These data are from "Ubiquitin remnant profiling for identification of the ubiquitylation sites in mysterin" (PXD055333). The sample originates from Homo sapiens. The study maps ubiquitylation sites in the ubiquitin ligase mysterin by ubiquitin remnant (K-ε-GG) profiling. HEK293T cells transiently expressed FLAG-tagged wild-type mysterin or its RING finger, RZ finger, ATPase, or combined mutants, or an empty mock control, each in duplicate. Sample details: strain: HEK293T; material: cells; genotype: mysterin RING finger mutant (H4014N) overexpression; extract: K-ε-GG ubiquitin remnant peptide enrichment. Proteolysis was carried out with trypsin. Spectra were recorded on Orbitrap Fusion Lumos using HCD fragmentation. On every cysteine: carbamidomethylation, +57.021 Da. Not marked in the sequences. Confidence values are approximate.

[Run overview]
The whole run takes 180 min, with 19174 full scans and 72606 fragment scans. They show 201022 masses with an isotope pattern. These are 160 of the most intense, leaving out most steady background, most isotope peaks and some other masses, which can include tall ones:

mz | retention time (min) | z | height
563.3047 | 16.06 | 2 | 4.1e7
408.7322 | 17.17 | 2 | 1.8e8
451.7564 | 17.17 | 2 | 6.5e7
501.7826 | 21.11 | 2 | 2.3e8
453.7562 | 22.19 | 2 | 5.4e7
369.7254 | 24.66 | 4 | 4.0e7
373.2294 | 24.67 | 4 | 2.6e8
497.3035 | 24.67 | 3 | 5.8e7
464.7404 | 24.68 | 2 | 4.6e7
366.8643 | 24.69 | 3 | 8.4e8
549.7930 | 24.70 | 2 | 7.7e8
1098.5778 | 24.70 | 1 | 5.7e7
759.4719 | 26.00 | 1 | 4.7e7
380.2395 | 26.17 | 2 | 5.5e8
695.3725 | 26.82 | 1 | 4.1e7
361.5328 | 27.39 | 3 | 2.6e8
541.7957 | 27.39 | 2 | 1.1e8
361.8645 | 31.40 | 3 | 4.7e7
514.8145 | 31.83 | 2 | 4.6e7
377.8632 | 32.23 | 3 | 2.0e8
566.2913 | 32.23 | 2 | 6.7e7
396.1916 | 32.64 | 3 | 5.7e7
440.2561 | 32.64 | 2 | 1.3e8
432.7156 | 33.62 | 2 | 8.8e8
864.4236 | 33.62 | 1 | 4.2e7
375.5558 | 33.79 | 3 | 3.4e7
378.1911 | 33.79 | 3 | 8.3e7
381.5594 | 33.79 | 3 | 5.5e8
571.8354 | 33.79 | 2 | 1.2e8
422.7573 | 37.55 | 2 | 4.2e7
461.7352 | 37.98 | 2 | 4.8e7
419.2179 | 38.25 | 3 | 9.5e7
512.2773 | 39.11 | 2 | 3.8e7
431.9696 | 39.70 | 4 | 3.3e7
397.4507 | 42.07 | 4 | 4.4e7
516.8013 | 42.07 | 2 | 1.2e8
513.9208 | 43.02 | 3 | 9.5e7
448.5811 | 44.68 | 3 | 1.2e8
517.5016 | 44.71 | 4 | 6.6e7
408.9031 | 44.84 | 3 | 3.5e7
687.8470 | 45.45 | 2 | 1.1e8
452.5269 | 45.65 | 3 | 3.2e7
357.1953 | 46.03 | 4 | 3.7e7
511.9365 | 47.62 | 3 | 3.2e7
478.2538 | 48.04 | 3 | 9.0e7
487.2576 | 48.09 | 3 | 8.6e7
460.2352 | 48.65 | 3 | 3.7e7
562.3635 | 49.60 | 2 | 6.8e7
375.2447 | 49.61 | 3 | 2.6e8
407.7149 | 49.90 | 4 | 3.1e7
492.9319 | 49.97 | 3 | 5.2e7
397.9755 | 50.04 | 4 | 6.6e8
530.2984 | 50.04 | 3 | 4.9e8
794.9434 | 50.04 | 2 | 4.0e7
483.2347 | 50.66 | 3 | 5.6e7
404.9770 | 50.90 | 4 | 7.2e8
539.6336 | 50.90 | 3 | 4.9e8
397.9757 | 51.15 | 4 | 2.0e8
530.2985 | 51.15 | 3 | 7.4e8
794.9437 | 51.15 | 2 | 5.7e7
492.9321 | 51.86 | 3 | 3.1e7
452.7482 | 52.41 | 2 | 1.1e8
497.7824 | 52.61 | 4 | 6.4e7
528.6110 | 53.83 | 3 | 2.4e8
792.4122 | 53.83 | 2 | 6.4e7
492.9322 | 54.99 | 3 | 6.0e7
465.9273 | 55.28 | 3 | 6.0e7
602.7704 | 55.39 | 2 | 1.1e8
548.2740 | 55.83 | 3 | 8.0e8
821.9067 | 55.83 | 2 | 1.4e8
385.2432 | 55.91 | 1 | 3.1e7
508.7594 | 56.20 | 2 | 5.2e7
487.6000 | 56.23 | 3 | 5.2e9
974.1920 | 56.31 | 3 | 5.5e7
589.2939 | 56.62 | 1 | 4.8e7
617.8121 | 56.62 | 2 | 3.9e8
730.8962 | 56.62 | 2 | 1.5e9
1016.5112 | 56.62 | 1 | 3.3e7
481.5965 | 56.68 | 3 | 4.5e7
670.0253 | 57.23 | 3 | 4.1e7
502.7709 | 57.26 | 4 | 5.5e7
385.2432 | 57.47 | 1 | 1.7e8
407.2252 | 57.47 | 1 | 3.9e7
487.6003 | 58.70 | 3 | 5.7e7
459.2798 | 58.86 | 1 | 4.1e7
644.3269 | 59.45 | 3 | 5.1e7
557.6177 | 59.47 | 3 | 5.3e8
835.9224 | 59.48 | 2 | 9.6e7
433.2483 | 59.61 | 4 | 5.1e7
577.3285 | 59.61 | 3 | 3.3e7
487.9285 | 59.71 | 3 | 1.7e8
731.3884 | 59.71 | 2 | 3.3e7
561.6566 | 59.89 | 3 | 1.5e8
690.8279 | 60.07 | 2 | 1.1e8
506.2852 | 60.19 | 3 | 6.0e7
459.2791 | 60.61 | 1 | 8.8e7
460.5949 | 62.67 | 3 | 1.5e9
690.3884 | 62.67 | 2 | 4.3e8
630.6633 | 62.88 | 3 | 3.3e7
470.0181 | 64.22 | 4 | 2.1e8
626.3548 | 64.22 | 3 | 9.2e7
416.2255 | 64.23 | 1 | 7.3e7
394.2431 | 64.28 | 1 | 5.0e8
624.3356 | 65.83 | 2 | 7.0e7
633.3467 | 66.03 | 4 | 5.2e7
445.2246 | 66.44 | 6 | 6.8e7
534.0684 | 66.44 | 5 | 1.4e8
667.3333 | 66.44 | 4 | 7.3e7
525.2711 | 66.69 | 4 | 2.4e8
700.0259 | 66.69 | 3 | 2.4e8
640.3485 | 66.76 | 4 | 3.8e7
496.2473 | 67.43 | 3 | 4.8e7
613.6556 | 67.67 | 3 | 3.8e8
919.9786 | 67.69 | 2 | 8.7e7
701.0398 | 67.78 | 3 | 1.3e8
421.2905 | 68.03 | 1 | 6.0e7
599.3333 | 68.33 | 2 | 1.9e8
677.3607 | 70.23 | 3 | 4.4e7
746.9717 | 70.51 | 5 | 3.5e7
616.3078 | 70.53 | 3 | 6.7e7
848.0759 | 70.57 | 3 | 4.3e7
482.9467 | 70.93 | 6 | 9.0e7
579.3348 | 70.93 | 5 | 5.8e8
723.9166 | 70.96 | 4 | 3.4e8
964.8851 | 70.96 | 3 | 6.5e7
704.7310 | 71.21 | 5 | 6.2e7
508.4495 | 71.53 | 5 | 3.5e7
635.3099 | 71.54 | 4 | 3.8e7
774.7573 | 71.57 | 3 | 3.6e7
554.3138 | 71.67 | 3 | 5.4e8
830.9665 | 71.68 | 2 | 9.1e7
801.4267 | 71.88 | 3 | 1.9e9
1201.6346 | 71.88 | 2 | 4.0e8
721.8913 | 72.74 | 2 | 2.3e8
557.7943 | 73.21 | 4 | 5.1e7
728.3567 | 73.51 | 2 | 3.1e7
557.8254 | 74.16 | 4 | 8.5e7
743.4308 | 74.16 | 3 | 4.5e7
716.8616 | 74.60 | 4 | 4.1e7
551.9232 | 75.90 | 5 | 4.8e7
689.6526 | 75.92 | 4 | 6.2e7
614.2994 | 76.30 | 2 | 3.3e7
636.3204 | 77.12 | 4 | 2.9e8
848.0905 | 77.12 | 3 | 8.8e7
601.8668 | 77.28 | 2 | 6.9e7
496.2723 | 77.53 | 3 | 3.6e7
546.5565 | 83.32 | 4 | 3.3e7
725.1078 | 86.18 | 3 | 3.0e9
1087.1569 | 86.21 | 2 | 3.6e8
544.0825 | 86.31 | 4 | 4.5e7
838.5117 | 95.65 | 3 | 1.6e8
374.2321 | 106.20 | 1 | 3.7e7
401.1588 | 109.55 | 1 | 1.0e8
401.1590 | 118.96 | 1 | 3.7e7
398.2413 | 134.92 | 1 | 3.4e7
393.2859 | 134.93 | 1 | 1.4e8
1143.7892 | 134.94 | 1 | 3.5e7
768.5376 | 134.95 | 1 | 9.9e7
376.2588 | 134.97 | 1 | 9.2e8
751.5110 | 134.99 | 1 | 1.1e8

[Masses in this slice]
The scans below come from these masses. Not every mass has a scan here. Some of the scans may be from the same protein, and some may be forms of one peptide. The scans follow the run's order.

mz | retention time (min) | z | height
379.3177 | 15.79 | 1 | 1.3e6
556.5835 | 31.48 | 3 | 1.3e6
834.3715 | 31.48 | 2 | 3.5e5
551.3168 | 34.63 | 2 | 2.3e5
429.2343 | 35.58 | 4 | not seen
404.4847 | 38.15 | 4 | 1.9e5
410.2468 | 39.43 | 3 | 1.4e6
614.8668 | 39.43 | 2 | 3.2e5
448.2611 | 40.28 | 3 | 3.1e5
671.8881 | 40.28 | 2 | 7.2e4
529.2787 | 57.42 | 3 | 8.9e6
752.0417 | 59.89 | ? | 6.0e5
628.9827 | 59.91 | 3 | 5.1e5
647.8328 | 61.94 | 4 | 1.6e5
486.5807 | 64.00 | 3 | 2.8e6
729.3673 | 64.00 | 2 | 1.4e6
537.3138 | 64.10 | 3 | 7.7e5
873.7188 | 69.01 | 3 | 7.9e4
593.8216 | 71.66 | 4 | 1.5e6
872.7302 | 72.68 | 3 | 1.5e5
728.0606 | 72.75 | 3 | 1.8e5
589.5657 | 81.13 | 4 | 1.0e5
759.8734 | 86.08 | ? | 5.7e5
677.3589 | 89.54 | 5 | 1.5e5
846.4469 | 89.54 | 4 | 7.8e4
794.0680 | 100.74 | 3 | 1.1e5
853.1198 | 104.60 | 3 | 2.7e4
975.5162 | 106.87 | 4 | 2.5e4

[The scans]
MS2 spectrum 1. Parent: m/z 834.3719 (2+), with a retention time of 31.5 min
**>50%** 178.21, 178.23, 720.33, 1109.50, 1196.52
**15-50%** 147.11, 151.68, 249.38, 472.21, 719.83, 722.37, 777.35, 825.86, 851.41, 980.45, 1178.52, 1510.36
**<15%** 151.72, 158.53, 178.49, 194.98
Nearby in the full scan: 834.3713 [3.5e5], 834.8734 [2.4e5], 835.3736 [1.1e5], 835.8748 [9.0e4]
Peaks accounted for:
147.11,y1
472.21,b3
719.83,y12^2
722.37,y7
777.35,y13^2
825.86,precursor-17^2
851.41,y8
980.45,y9
1109.50,y10
1178.52,y11-18
1196.52,y11
Candidate peptides:
  NDK[+114.0429]SEEEQSSSSVK: 0.99
From: Heterogeneous nuclear ribonucleoproteins C1/C2 (HNRNPC, P07910)

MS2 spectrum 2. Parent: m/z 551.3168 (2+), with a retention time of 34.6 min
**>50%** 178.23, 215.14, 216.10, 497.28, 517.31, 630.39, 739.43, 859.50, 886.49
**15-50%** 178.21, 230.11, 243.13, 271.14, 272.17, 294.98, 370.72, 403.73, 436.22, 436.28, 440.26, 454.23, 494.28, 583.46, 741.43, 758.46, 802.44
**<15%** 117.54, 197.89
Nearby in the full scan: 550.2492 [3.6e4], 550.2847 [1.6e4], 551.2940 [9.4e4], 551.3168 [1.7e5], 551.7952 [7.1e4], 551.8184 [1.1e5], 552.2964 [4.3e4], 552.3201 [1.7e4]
Peaks accounted for:
215.14,a2
243.13,b2
454.23,b4-18
517.31,y3
630.39,y4
741.43,y5-17
758.46,y5
859.50,y6
Candidate peptides:
  ELTQIKQK[+114.0429]: 0.55
  ELTQIK[+114.0429]QK: 0.40
From: Heterogeneous nuclear ribonucleoproteins C1/C2 (HNRNPC, P07910) (or a close relative)

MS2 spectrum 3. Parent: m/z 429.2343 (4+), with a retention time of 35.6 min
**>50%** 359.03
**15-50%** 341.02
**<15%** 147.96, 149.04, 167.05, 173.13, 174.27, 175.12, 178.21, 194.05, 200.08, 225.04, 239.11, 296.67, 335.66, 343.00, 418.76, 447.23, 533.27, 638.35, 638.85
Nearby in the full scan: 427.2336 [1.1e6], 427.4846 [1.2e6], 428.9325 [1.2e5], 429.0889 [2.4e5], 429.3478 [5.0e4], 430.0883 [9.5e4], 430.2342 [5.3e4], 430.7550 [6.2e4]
Peaks accounted for:
173.13,a2
175.12,y1
335.66,y6^2
533.27,y5
638.35,y10^2
638.85,y10^2 iso1
Candidate peptides:
  SITHHK[+114.0429]LIHAASER: 0.90
From: Ubiquitin-associated domain-containing protein 1 (UBAC1, Q9BSL1)

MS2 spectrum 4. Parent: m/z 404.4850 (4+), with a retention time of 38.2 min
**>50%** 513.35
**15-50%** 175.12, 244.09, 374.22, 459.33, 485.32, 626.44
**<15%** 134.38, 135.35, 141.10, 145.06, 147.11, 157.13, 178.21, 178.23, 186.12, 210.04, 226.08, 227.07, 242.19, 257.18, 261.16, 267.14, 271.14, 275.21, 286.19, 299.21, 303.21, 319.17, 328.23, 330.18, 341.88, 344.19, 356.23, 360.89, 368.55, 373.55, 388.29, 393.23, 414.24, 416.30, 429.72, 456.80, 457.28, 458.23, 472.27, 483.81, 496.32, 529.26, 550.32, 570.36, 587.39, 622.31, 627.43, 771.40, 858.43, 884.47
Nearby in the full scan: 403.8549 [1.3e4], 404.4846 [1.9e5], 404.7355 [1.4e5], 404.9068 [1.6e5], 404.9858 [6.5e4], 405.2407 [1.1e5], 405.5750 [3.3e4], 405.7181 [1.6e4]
Peaks accounted for:
145.06,b2
147.11,y1
275.21,y2
388.29,y3
458.23,b8^2
459.33,y4
570.36,y5-17
587.39,y5
Candidate peptides:
  SGK[+114.0429]LKGDDLQAIKK: 0.60
  SGKLK[+114.0429]GDDLQAIKK: 0.40
From: Heterogeneous nuclear ribonucleoproteins C1/C2 (HNRNPC, P07910)

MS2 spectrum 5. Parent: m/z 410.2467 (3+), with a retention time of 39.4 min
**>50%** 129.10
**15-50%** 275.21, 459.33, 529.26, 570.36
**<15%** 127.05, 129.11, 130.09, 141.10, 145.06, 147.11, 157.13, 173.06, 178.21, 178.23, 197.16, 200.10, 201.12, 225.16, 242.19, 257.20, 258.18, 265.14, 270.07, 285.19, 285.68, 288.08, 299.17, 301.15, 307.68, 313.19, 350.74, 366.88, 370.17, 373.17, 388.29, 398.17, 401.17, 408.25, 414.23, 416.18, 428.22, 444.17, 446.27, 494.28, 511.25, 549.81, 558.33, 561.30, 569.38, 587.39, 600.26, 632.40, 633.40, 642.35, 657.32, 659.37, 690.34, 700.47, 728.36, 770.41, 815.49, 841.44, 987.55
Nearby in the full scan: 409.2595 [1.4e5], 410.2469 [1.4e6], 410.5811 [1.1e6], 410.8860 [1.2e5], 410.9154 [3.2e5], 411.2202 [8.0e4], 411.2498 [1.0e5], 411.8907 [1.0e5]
Peaks accounted for:
129.10,y1-18
130.09,y1-17
141.10,b3-18^2
145.06,internal GD-28
147.11,y1
173.06,internal GD
200.10,internal QA
225.16,b2-17
242.19,b2
257.20,y2-18
258.18,y2-17
265.14,b5^2
275.21,y2
285.68,y5-17^2
288.08,internal GDD
301.15,internal KGD
313.19,internal LQA
350.74,y6^2
388.29,y3
401.17,internal GDDL
408.25,y7^2
414.23,b4
416.18,internal KGDD
459.33,y4
494.28,y9^2
511.25,b5-18
529.26,b5
549.81,y10-17^2
558.33,y10^2
570.36,y5-17
587.39,y5
642.35,b6
700.47,y6
770.41,b7
815.49,y7
841.44,b8
987.55,y9
Candidate peptides:
  LKGDDLQAIKK: 0.99
From: Heterogeneous nuclear ribonucleoproteins C1/C2 (HNRNPC, P07910)

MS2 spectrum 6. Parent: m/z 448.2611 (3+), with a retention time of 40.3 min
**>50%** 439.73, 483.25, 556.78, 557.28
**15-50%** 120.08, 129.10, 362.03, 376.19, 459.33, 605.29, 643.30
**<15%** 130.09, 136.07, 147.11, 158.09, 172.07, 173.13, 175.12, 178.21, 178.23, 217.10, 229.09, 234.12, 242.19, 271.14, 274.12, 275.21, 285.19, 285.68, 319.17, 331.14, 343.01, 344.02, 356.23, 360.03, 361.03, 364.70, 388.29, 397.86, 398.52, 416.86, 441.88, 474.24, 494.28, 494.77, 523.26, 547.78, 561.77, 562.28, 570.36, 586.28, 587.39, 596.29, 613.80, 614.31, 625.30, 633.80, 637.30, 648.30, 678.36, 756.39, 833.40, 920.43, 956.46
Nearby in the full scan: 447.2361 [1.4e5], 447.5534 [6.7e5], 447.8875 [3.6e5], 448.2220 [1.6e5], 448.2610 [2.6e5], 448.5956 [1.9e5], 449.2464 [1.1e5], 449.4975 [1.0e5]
Against scan 5, this peptide measures about 114.04 Da heavier. Shared peaks include scan 5's y1, y2, y3, y4, y5 and y9^2. Moved by the same mass: scan 5's b2 to 356.23, b5 to 643.30, b6 to 756.39.
Peaks accounted for:
129.10,y1-18
130.09,y1-17
147.11,y1
275.21,y2
285.68,y5-17^2
356.23,b2
388.29,y3
459.33,y4
494.28,y9^2
494.77,y9^2 iso1
570.36,y5-17
587.39,y5
625.30,b5-18
643.30,b5
756.39,b6
Candidate peptides:
  LK[+114.0429]GDDLQAIKK: 0.99
From: Heterogeneous nuclear ribonucleoproteins C1/C2 (HNRNPC, P07910)

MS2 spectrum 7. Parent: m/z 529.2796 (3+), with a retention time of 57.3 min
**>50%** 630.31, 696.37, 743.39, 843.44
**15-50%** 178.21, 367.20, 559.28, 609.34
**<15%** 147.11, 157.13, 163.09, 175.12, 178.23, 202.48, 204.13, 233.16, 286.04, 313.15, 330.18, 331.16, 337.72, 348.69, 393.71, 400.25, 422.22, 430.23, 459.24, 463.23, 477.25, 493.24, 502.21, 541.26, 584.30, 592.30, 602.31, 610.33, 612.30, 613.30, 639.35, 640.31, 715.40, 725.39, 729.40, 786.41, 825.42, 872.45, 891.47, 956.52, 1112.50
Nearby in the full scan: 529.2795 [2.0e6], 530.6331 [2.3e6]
Peaks accounted for:
147.11,y1
204.13,y2
313.15,b3-18
330.18,internal SK[+114.0429]
331.16,b3
348.69,y5^2
367.20,y3
422.22,y6^2
430.23,b4
459.24,internal FSK[+114.0429]-18
463.23,internal K[+114.0429]YG
477.25,internal FSK[+114.0429]
493.24,internal SK[+114.0429]Y
541.26,b5-18
559.28,b5
592.30,y4-17
602.31,a6
609.34,y4
612.30,b6-18
630.31,b6
640.31,internal FSK[+114.0429]Y
696.37,y5
715.40,a7
725.39,b7-18
743.39,b7
825.42,y6-18
843.44,y6
872.45,b8-18
956.52,y7
Candidate peptides:
  KSDVEAIFSK[+114.0429]YGK: 0.99
From: Heterogeneous nuclear ribonucleoproteins C1/C2 (HNRNPC, P07910) (or a close relative)

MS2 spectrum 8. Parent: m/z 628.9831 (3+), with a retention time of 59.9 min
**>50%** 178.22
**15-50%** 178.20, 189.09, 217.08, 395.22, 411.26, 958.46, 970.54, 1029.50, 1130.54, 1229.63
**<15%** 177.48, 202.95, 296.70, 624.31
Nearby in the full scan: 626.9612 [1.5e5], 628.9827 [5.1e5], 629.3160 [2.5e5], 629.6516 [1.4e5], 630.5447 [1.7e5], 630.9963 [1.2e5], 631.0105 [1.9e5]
Peaks accounted for:
189.09,a2
217.08,b2
411.26,internal PTLV
958.46,y7
1029.50,y8
1130.54,y9
1229.63,y10
Candidate peptides:
  SEQPTLVTASK[+114.0429]DGYFK: 0.85
From: WD repeat-containing protein 75 (WDR75, Q8IWA0)

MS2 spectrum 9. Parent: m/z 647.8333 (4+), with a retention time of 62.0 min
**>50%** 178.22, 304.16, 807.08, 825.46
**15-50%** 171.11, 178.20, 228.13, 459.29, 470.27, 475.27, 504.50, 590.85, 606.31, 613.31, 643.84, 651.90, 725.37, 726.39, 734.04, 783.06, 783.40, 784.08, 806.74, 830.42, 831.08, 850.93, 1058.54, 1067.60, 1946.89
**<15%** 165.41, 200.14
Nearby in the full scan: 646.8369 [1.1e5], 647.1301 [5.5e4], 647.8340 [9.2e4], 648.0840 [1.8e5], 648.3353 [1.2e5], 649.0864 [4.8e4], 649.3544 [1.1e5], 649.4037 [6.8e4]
Peaks accounted for:
171.11,b2
304.16,y2
643.84,y11^2
725.37,y12^2
734.04,y17^3
783.06,y18^3
783.40,y18^3 iso1
806.74,y19^3
807.08,y19^3 iso1
830.42,y20^3
Candidate peptides:
  VAAFK[+114.0429]EEHIYPTIIGTERDER: 0.90
From: Pseudouridylate synthase 1 homolog (PUS1, Q9Y606)

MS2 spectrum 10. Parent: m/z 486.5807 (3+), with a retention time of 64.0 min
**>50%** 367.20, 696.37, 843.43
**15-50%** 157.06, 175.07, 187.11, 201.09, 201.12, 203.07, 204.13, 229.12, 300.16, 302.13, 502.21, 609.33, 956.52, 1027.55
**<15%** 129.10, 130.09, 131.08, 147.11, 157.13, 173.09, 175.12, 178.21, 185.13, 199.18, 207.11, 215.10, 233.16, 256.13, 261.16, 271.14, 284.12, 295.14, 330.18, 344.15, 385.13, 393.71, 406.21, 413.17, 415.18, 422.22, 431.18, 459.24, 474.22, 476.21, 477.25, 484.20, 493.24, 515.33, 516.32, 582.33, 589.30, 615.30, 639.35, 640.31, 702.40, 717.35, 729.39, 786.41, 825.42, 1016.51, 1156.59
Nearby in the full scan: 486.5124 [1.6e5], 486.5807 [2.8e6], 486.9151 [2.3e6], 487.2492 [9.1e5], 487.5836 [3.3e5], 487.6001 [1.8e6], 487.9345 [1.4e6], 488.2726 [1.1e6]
Compared with scan 7, the neutral mass is about 128.10 Da lighter. Shared peaks include scan 7's y1, y2, y3, y4, y5, y6, y6^2 and y7. Moved by the same mass: scan 7's b3 to 203.07 (b2 here), b4 to 302.13 (b3 here), b5 to 431.18 (b4 here), b6 to 502.21 (b5 here), b7 to 615.30 (b6 here).
Peaks accounted for:
129.10,y1-18
130.09,y1-17
147.11,y1
157.13,internal AI-28
173.09,internal EA-28
175.07,a2
185.13,internal AI
187.11,y2-17
201.09,internal EA
201.12,internal VE-28
203.07,b2
204.13,y2
215.10,internal DV
229.12,internal VE
233.16,internal IF-28
261.16,internal IF
284.12,b3-18
300.16,internal VEA
302.13,b3
330.18,internal SK[+114.0429]
344.15,internal DVE
367.20,y3
406.21,internal K[+114.0429]Y
413.17,b4-18
415.18,internal DVEA
422.22,y6^2
431.18,b4
459.24,internal FSK[+114.0429]-18
474.22,a5
477.25,internal FSK[+114.0429]
484.20,b5-18
493.24,internal SK[+114.0429]Y
502.21,b5
609.33,y4
615.30,b6
696.37,y5
825.42,y6-18
843.43,y6
956.52,y7
1027.55,y8
1156.59,y9
Candidate peptides:
  SDVEAIFSK[+114.0429]YGK: 0.99
From: Heterogeneous nuclear ribonucleoproteins C1/C2 (HNRNPC, P07910) (or a close relative)

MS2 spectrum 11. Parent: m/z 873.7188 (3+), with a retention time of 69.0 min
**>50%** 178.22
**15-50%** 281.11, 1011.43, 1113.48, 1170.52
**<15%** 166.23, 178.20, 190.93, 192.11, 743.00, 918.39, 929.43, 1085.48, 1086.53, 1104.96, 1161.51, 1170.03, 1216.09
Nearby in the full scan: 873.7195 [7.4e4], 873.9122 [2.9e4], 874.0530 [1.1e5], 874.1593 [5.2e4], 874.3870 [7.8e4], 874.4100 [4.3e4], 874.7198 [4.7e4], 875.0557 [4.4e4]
Peaks accounted for:
281.11,y2
1011.43,b17^2
1104.96,b19-17^2
1113.48,b19^2
1161.51,b20-17^2
1170.03,b20^2
Candidate peptides:
  KVEAKK[+114.0429]EESEESDDDMGFGLFD: 0.25
  KVEAK[+114.0429]KEESEESDDDMGFGLFD: 0.20
  K[+114.0429]VEAKKEESEESDDDMGFGLFD: 0.15
From: Large ribosomal subunit protein P1 (RPLP1, P05386), if the peptide is right

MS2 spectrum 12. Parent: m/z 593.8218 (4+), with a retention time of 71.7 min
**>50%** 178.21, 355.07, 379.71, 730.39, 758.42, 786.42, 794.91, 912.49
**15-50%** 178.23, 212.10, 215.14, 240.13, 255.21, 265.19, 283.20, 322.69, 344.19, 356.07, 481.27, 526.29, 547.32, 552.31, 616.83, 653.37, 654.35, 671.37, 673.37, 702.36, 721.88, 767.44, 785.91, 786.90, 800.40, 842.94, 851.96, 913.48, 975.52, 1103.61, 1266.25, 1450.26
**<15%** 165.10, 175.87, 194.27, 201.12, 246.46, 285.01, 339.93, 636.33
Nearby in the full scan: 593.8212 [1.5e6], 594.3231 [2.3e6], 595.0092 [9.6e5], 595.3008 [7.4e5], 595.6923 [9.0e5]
Peaks accounted for:
240.13,b2-17
344.19,y3-18
552.31,y8^2
616.83,y9^2
653.37,b6-18
654.35,b6-17
671.37,b6
673.37,y10^2
721.88,y11-17^2
730.39,y11^2
785.91,y12-18^2
794.91,y12^2
842.94,y13-17^2
975.52,y7
1103.61,y8
Candidate peptides:
  QKVDSLLENLEKIEK[+114.0429]EQSK: 0.65
  QKVDSLLENLEKIEKEQSK[+114.0429]: 0.15
  QKVDSLLENLEK[+114.0429]IEKEQSK: 0.10
From: Heterogeneous nuclear ribonucleoproteins C1/C2 (HNRNPC, P07910) (or a close relative)

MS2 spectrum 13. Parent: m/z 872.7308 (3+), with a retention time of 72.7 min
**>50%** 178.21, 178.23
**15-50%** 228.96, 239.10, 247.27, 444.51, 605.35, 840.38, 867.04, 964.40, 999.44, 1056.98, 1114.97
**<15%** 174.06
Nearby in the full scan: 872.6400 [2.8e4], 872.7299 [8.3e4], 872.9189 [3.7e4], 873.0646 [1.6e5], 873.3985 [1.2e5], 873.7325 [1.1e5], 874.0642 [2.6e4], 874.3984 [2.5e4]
Peaks accounted for: -
Candidate peptides: unassigned

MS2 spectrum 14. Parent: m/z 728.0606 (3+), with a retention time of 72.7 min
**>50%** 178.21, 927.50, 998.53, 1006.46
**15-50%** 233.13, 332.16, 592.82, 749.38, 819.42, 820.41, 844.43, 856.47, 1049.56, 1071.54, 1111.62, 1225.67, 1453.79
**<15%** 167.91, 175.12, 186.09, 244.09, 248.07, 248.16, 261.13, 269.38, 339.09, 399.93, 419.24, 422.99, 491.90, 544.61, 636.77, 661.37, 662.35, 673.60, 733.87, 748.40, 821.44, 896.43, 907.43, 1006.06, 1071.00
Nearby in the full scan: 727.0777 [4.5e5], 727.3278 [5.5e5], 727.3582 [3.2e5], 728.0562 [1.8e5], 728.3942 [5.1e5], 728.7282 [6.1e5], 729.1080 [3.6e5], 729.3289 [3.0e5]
Peaks accounted for:
175.12,y1
233.13,a2
261.13,b2
332.16,b3
661.37,y11-17^2
844.43,b8
856.47,y6
927.50,y7
998.53,y8
1071.54,b10
1111.62,y9
1225.67,y10
1453.79,y12
Candidate peptides:
  M[+15.9949]IAGQVLDINLAAEPK[+114.0429]VNR: 0.99
From: Heterogeneous nuclear ribonucleoproteins C1/C2 (HNRNPC, P07910)

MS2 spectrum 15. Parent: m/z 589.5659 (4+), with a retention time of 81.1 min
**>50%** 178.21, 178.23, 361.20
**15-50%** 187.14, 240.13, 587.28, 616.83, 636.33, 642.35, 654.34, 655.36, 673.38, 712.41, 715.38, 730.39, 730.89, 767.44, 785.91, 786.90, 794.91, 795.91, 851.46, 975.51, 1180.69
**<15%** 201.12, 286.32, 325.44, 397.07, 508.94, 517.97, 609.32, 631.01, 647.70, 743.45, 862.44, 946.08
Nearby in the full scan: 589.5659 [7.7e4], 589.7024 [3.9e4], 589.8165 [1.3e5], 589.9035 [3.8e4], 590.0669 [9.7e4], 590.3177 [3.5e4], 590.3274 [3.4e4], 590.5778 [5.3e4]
Peaks accounted for:
240.13,b2
616.83,y9^2
636.33,b6-18
654.34,b6
673.38,y10^2
715.38,y5-18
730.39,y11^2
730.89,y11^2 iso1
767.44,b7
785.91,y12-18^2
794.91,y12^2
851.46,y13^2
862.44,y6
975.51,y7
Candidate peptides:
  [-17.0265]-QKVDSLLENLEKIEK[+114.0429]EQSK: 0.45
  [-17.0265]-QKVDSLLENLEKIEKEQSK[+114.0429]: 0.40
From: Heterogeneous nuclear ribonucleoproteins C1/C2 (HNRNPC, P07910) (or a close relative)

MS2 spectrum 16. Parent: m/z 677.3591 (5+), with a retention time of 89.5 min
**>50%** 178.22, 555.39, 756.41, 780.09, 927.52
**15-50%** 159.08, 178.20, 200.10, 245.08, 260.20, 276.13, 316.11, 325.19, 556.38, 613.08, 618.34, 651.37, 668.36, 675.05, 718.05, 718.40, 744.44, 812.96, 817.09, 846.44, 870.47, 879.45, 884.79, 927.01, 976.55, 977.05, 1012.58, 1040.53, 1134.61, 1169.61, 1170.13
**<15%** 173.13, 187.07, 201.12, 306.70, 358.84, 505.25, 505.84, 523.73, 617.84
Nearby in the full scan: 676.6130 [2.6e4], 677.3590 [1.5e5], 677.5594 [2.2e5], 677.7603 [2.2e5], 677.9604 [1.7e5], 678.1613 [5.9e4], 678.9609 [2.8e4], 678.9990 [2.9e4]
Peaks accounted for:
159.08,internal DA-28
173.13,internal SL-28
187.07,internal DA
200.10,internal AQ
201.12,internal SL
245.08,internal DE
260.20,y2
276.13,internal FQ
316.11,internal ADE
505.25,b5
555.39,y5
618.34,b6
651.37,y16^3
675.05,y17^3
718.05,y18^3
744.44,y12^2
756.41,y19^3
780.09,y20^3
812.96,y13^2
846.44,b8
870.47,y14^2
884.79,y23^3
927.01,y15^2
927.52,y15^2 iso1
976.55,y16^2
977.05,y16^2 iso1
1169.61,y20^2
Candidate peptides:
  AAFQSLLDAQADEAVLDHPDLK[+114.0429]HIDPVVLK: 0.99
From: COMM domain-containing protein 3 (COMMD3, Q9UBI1)

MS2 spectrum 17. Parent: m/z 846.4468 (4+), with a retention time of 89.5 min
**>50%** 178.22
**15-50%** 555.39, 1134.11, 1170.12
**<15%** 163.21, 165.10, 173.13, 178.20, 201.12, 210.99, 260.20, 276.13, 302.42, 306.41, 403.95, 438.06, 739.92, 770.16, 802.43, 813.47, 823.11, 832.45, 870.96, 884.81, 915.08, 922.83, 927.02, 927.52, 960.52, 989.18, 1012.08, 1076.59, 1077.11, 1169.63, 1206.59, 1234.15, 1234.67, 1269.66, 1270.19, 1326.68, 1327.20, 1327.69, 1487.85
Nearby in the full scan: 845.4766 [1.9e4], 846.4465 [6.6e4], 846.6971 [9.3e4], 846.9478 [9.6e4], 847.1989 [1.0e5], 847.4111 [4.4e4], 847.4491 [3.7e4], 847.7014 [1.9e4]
The same neutral mass as scan 16, in a different charge state and at about the same time. The peaks in common include scan 16's y2, y5, y15^2, y20^2 and y23^3.
Peaks accounted for:
260.20,y2
555.39,y5
884.81,y23^3
927.02,y15^2
989.18,y26^3
1012.08,y17^2
1076.59,y18^2
1134.11,y19^2
1169.63,y20^2
1170.12,y20^2 iso1
1326.68,y23^2
1487.85,y12
Candidate peptides:
  AAFQSLLDAQADEAVLDHPDLK[+114.0429]HIDPVVLK: 0.90
From: COMM domain-containing protein 3 (COMMD3, Q9UBI1)

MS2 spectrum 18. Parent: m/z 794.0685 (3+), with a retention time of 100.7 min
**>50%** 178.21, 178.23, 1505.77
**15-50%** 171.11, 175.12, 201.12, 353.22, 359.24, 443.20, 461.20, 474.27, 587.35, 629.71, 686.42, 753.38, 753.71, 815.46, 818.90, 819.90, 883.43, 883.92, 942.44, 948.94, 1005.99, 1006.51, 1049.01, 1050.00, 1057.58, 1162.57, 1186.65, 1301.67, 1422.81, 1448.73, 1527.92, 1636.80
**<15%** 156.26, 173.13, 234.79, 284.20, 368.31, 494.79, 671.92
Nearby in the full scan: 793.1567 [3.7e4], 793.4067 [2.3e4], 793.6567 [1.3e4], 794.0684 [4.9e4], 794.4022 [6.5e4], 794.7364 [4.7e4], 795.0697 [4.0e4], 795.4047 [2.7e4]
Peaks accounted for:
171.11,b2
173.13,internal IS-28
175.12,y1
201.12,internal IS
284.20,b3
353.22,b4-18
359.24,y3
461.20,internal SLME
474.27,y4
587.35,y5
686.42,y6
753.38,y12^2
815.46,y7
818.90,y13^2
883.43,y14^2
948.94,y15^2
1049.01,y17^2
1057.58,y8
1186.65,y9
1301.67,y10
1448.73,y11
1505.77,y12
1636.80,y13
Candidate peptides:
  AVISLMEMGFDEK[+114.0429]EVIDALR: 0.99
From: Ubiquitin-associated domain-containing protein 1 (UBAC1, Q9BSL1)

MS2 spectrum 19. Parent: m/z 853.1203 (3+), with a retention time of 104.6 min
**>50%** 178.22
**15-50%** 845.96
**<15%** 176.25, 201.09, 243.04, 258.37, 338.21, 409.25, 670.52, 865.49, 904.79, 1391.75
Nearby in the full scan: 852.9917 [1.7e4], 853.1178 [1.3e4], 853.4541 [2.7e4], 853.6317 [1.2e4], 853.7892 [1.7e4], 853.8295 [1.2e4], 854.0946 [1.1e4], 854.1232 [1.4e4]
Peaks accounted for:
338.21,b3
409.25,b4
845.96,y13^2
1391.75,y10
Candidate peptides:
  [-17.0265]-QLLAEESLPTTPFYFILGK[+114.0429]HR: 0.60
From: WD repeat-containing protein 75 (WDR75, Q8IWA0), if the peptide is right

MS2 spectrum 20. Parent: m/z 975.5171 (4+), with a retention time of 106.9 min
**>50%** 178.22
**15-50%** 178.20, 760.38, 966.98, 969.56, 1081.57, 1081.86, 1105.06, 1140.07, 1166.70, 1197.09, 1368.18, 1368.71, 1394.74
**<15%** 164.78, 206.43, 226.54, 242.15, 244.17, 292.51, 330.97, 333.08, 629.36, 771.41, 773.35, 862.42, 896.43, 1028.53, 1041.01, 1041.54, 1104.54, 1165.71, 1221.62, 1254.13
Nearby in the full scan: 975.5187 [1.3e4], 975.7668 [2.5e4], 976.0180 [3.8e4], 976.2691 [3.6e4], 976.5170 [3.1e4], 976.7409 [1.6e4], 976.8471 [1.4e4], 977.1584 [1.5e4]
Peaks accounted for:
244.17,y2
629.36,y6
760.38,b20^3
896.43,b8
966.98,b17^2
969.56,y9
1104.54,b19^2
1140.07,b20^2
1165.71,y11
1166.70,y11 iso1
1394.74,y13
Candidate peptides:
  KPSPEELDK[+114.0429]GIDPDSPLFQAILDNPVVQLGLTNPK: 0.60
  K[+114.0429]PSPEELDKGIDPDSPLFQAILDNPVVQLGLTNPK: 0.30
From: Ubiquitin-associated domain-containing protein 1 (UBAC1, Q9BSL1)

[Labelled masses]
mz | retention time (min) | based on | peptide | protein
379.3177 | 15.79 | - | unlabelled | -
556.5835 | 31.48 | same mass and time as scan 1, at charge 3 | NDK[+114.0429]SEEEQSSSSVK | HNRNPC
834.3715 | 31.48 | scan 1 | NDK[+114.0429]SEEEQSSSSVK | HNRNPC
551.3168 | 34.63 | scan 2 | ELTQIKQK[+114.0429] (site uncertain) | HNRNPC (or a close relative)
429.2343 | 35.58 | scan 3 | SITHHK[+114.0429]LIHAASER | UBAC1
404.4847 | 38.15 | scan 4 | SGK[+114.0429]LKGDDLQAIKK (site uncertain) | HNRNPC
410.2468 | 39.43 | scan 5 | LKGDDLQAIKK | HNRNPC
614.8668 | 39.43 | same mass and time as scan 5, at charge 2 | LKGDDLQAIKK | HNRNPC
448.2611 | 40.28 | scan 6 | LK[+114.0429]GDDLQAIKK | HNRNPC
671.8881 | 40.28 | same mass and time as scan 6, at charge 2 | LK[+114.0429]GDDLQAIKK | HNRNPC
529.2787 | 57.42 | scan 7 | KSDVEAIFSK[+114.0429]YGK | HNRNPC (or a close relative)
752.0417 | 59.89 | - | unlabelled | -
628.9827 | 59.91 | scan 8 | SEQPTLVTASK[+114.0429]DGYFK | WDR75
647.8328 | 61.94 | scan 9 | VAAFK[+114.0429]EEHIYPTIIGTERDER | PUS1
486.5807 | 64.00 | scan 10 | SDVEAIFSK[+114.0429]YGK | HNRNPC (or a close relative)
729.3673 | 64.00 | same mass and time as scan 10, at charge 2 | SDVEAIFSK[+114.0429]YGK | HNRNPC (or a close relative)
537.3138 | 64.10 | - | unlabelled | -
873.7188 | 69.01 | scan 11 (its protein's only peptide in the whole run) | KVEAKK[+114.0429]EESEESDDDMGFGLFD (only a guess) | RPLP1, if the peptide is right (rests on one peptide)
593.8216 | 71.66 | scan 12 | QKVDSLLENLEKIEK[+114.0429]EQSK (site uncertain) | HNRNPC (or a close relative)
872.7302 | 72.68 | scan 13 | unlabelled | -
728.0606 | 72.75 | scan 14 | M[+15.9949]IAGQVLDINLAAEPK[+114.0429]VNR | HNRNPC
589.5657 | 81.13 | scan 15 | [-17.0265]-QKVDSLLENLEKIEK[+114.0429]EQSK (site uncertain) | HNRNPC (or a close relative)
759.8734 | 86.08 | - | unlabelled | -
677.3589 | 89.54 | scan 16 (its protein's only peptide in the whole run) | AAFQSLLDAQADEAVLDHPDLK[+114.0429]HIDPVVLK | COMMD3 (rests on one peptide)
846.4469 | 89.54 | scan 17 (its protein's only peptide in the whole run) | AAFQSLLDAQADEAVLDHPDLK[+114.0429]HIDPVVLK | COMMD3 (rests on one peptide)
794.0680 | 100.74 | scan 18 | AVISLMEMGFDEK[+114.0429]EVIDALR | UBAC1
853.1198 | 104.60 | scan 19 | [-17.0265]-QLLAEESLPTTPFYFILGK[+114.0429]HR (uncertain) | WDR75, if the peptide is right
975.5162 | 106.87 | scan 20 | KPSPEELDK[+114.0429]GIDPDSPLFQAILDNPVVQLGLTNPK (site uncertain) | UBAC1

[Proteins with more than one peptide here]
- Scans 1, 2, 4, 5, 6, 7, 10, 12, 14 and 15: 8 peptides of Heterogeneous nuclear ribonucleoproteins C1/C2 (HNRNPC, P07910). These scans cover residues 30-42, 74-92, 185-223 and 230-243 of its 306 residues. 4 of the peptides could also come from a close relative.
- Scans 3, 18 and 20: 3 peptides of Ubiquitin-associated domain-containing protein 1 (UBAC1, Q9BSL1). These scans cover residues 57-70, 293-312 and 330-364 of its 405 residues.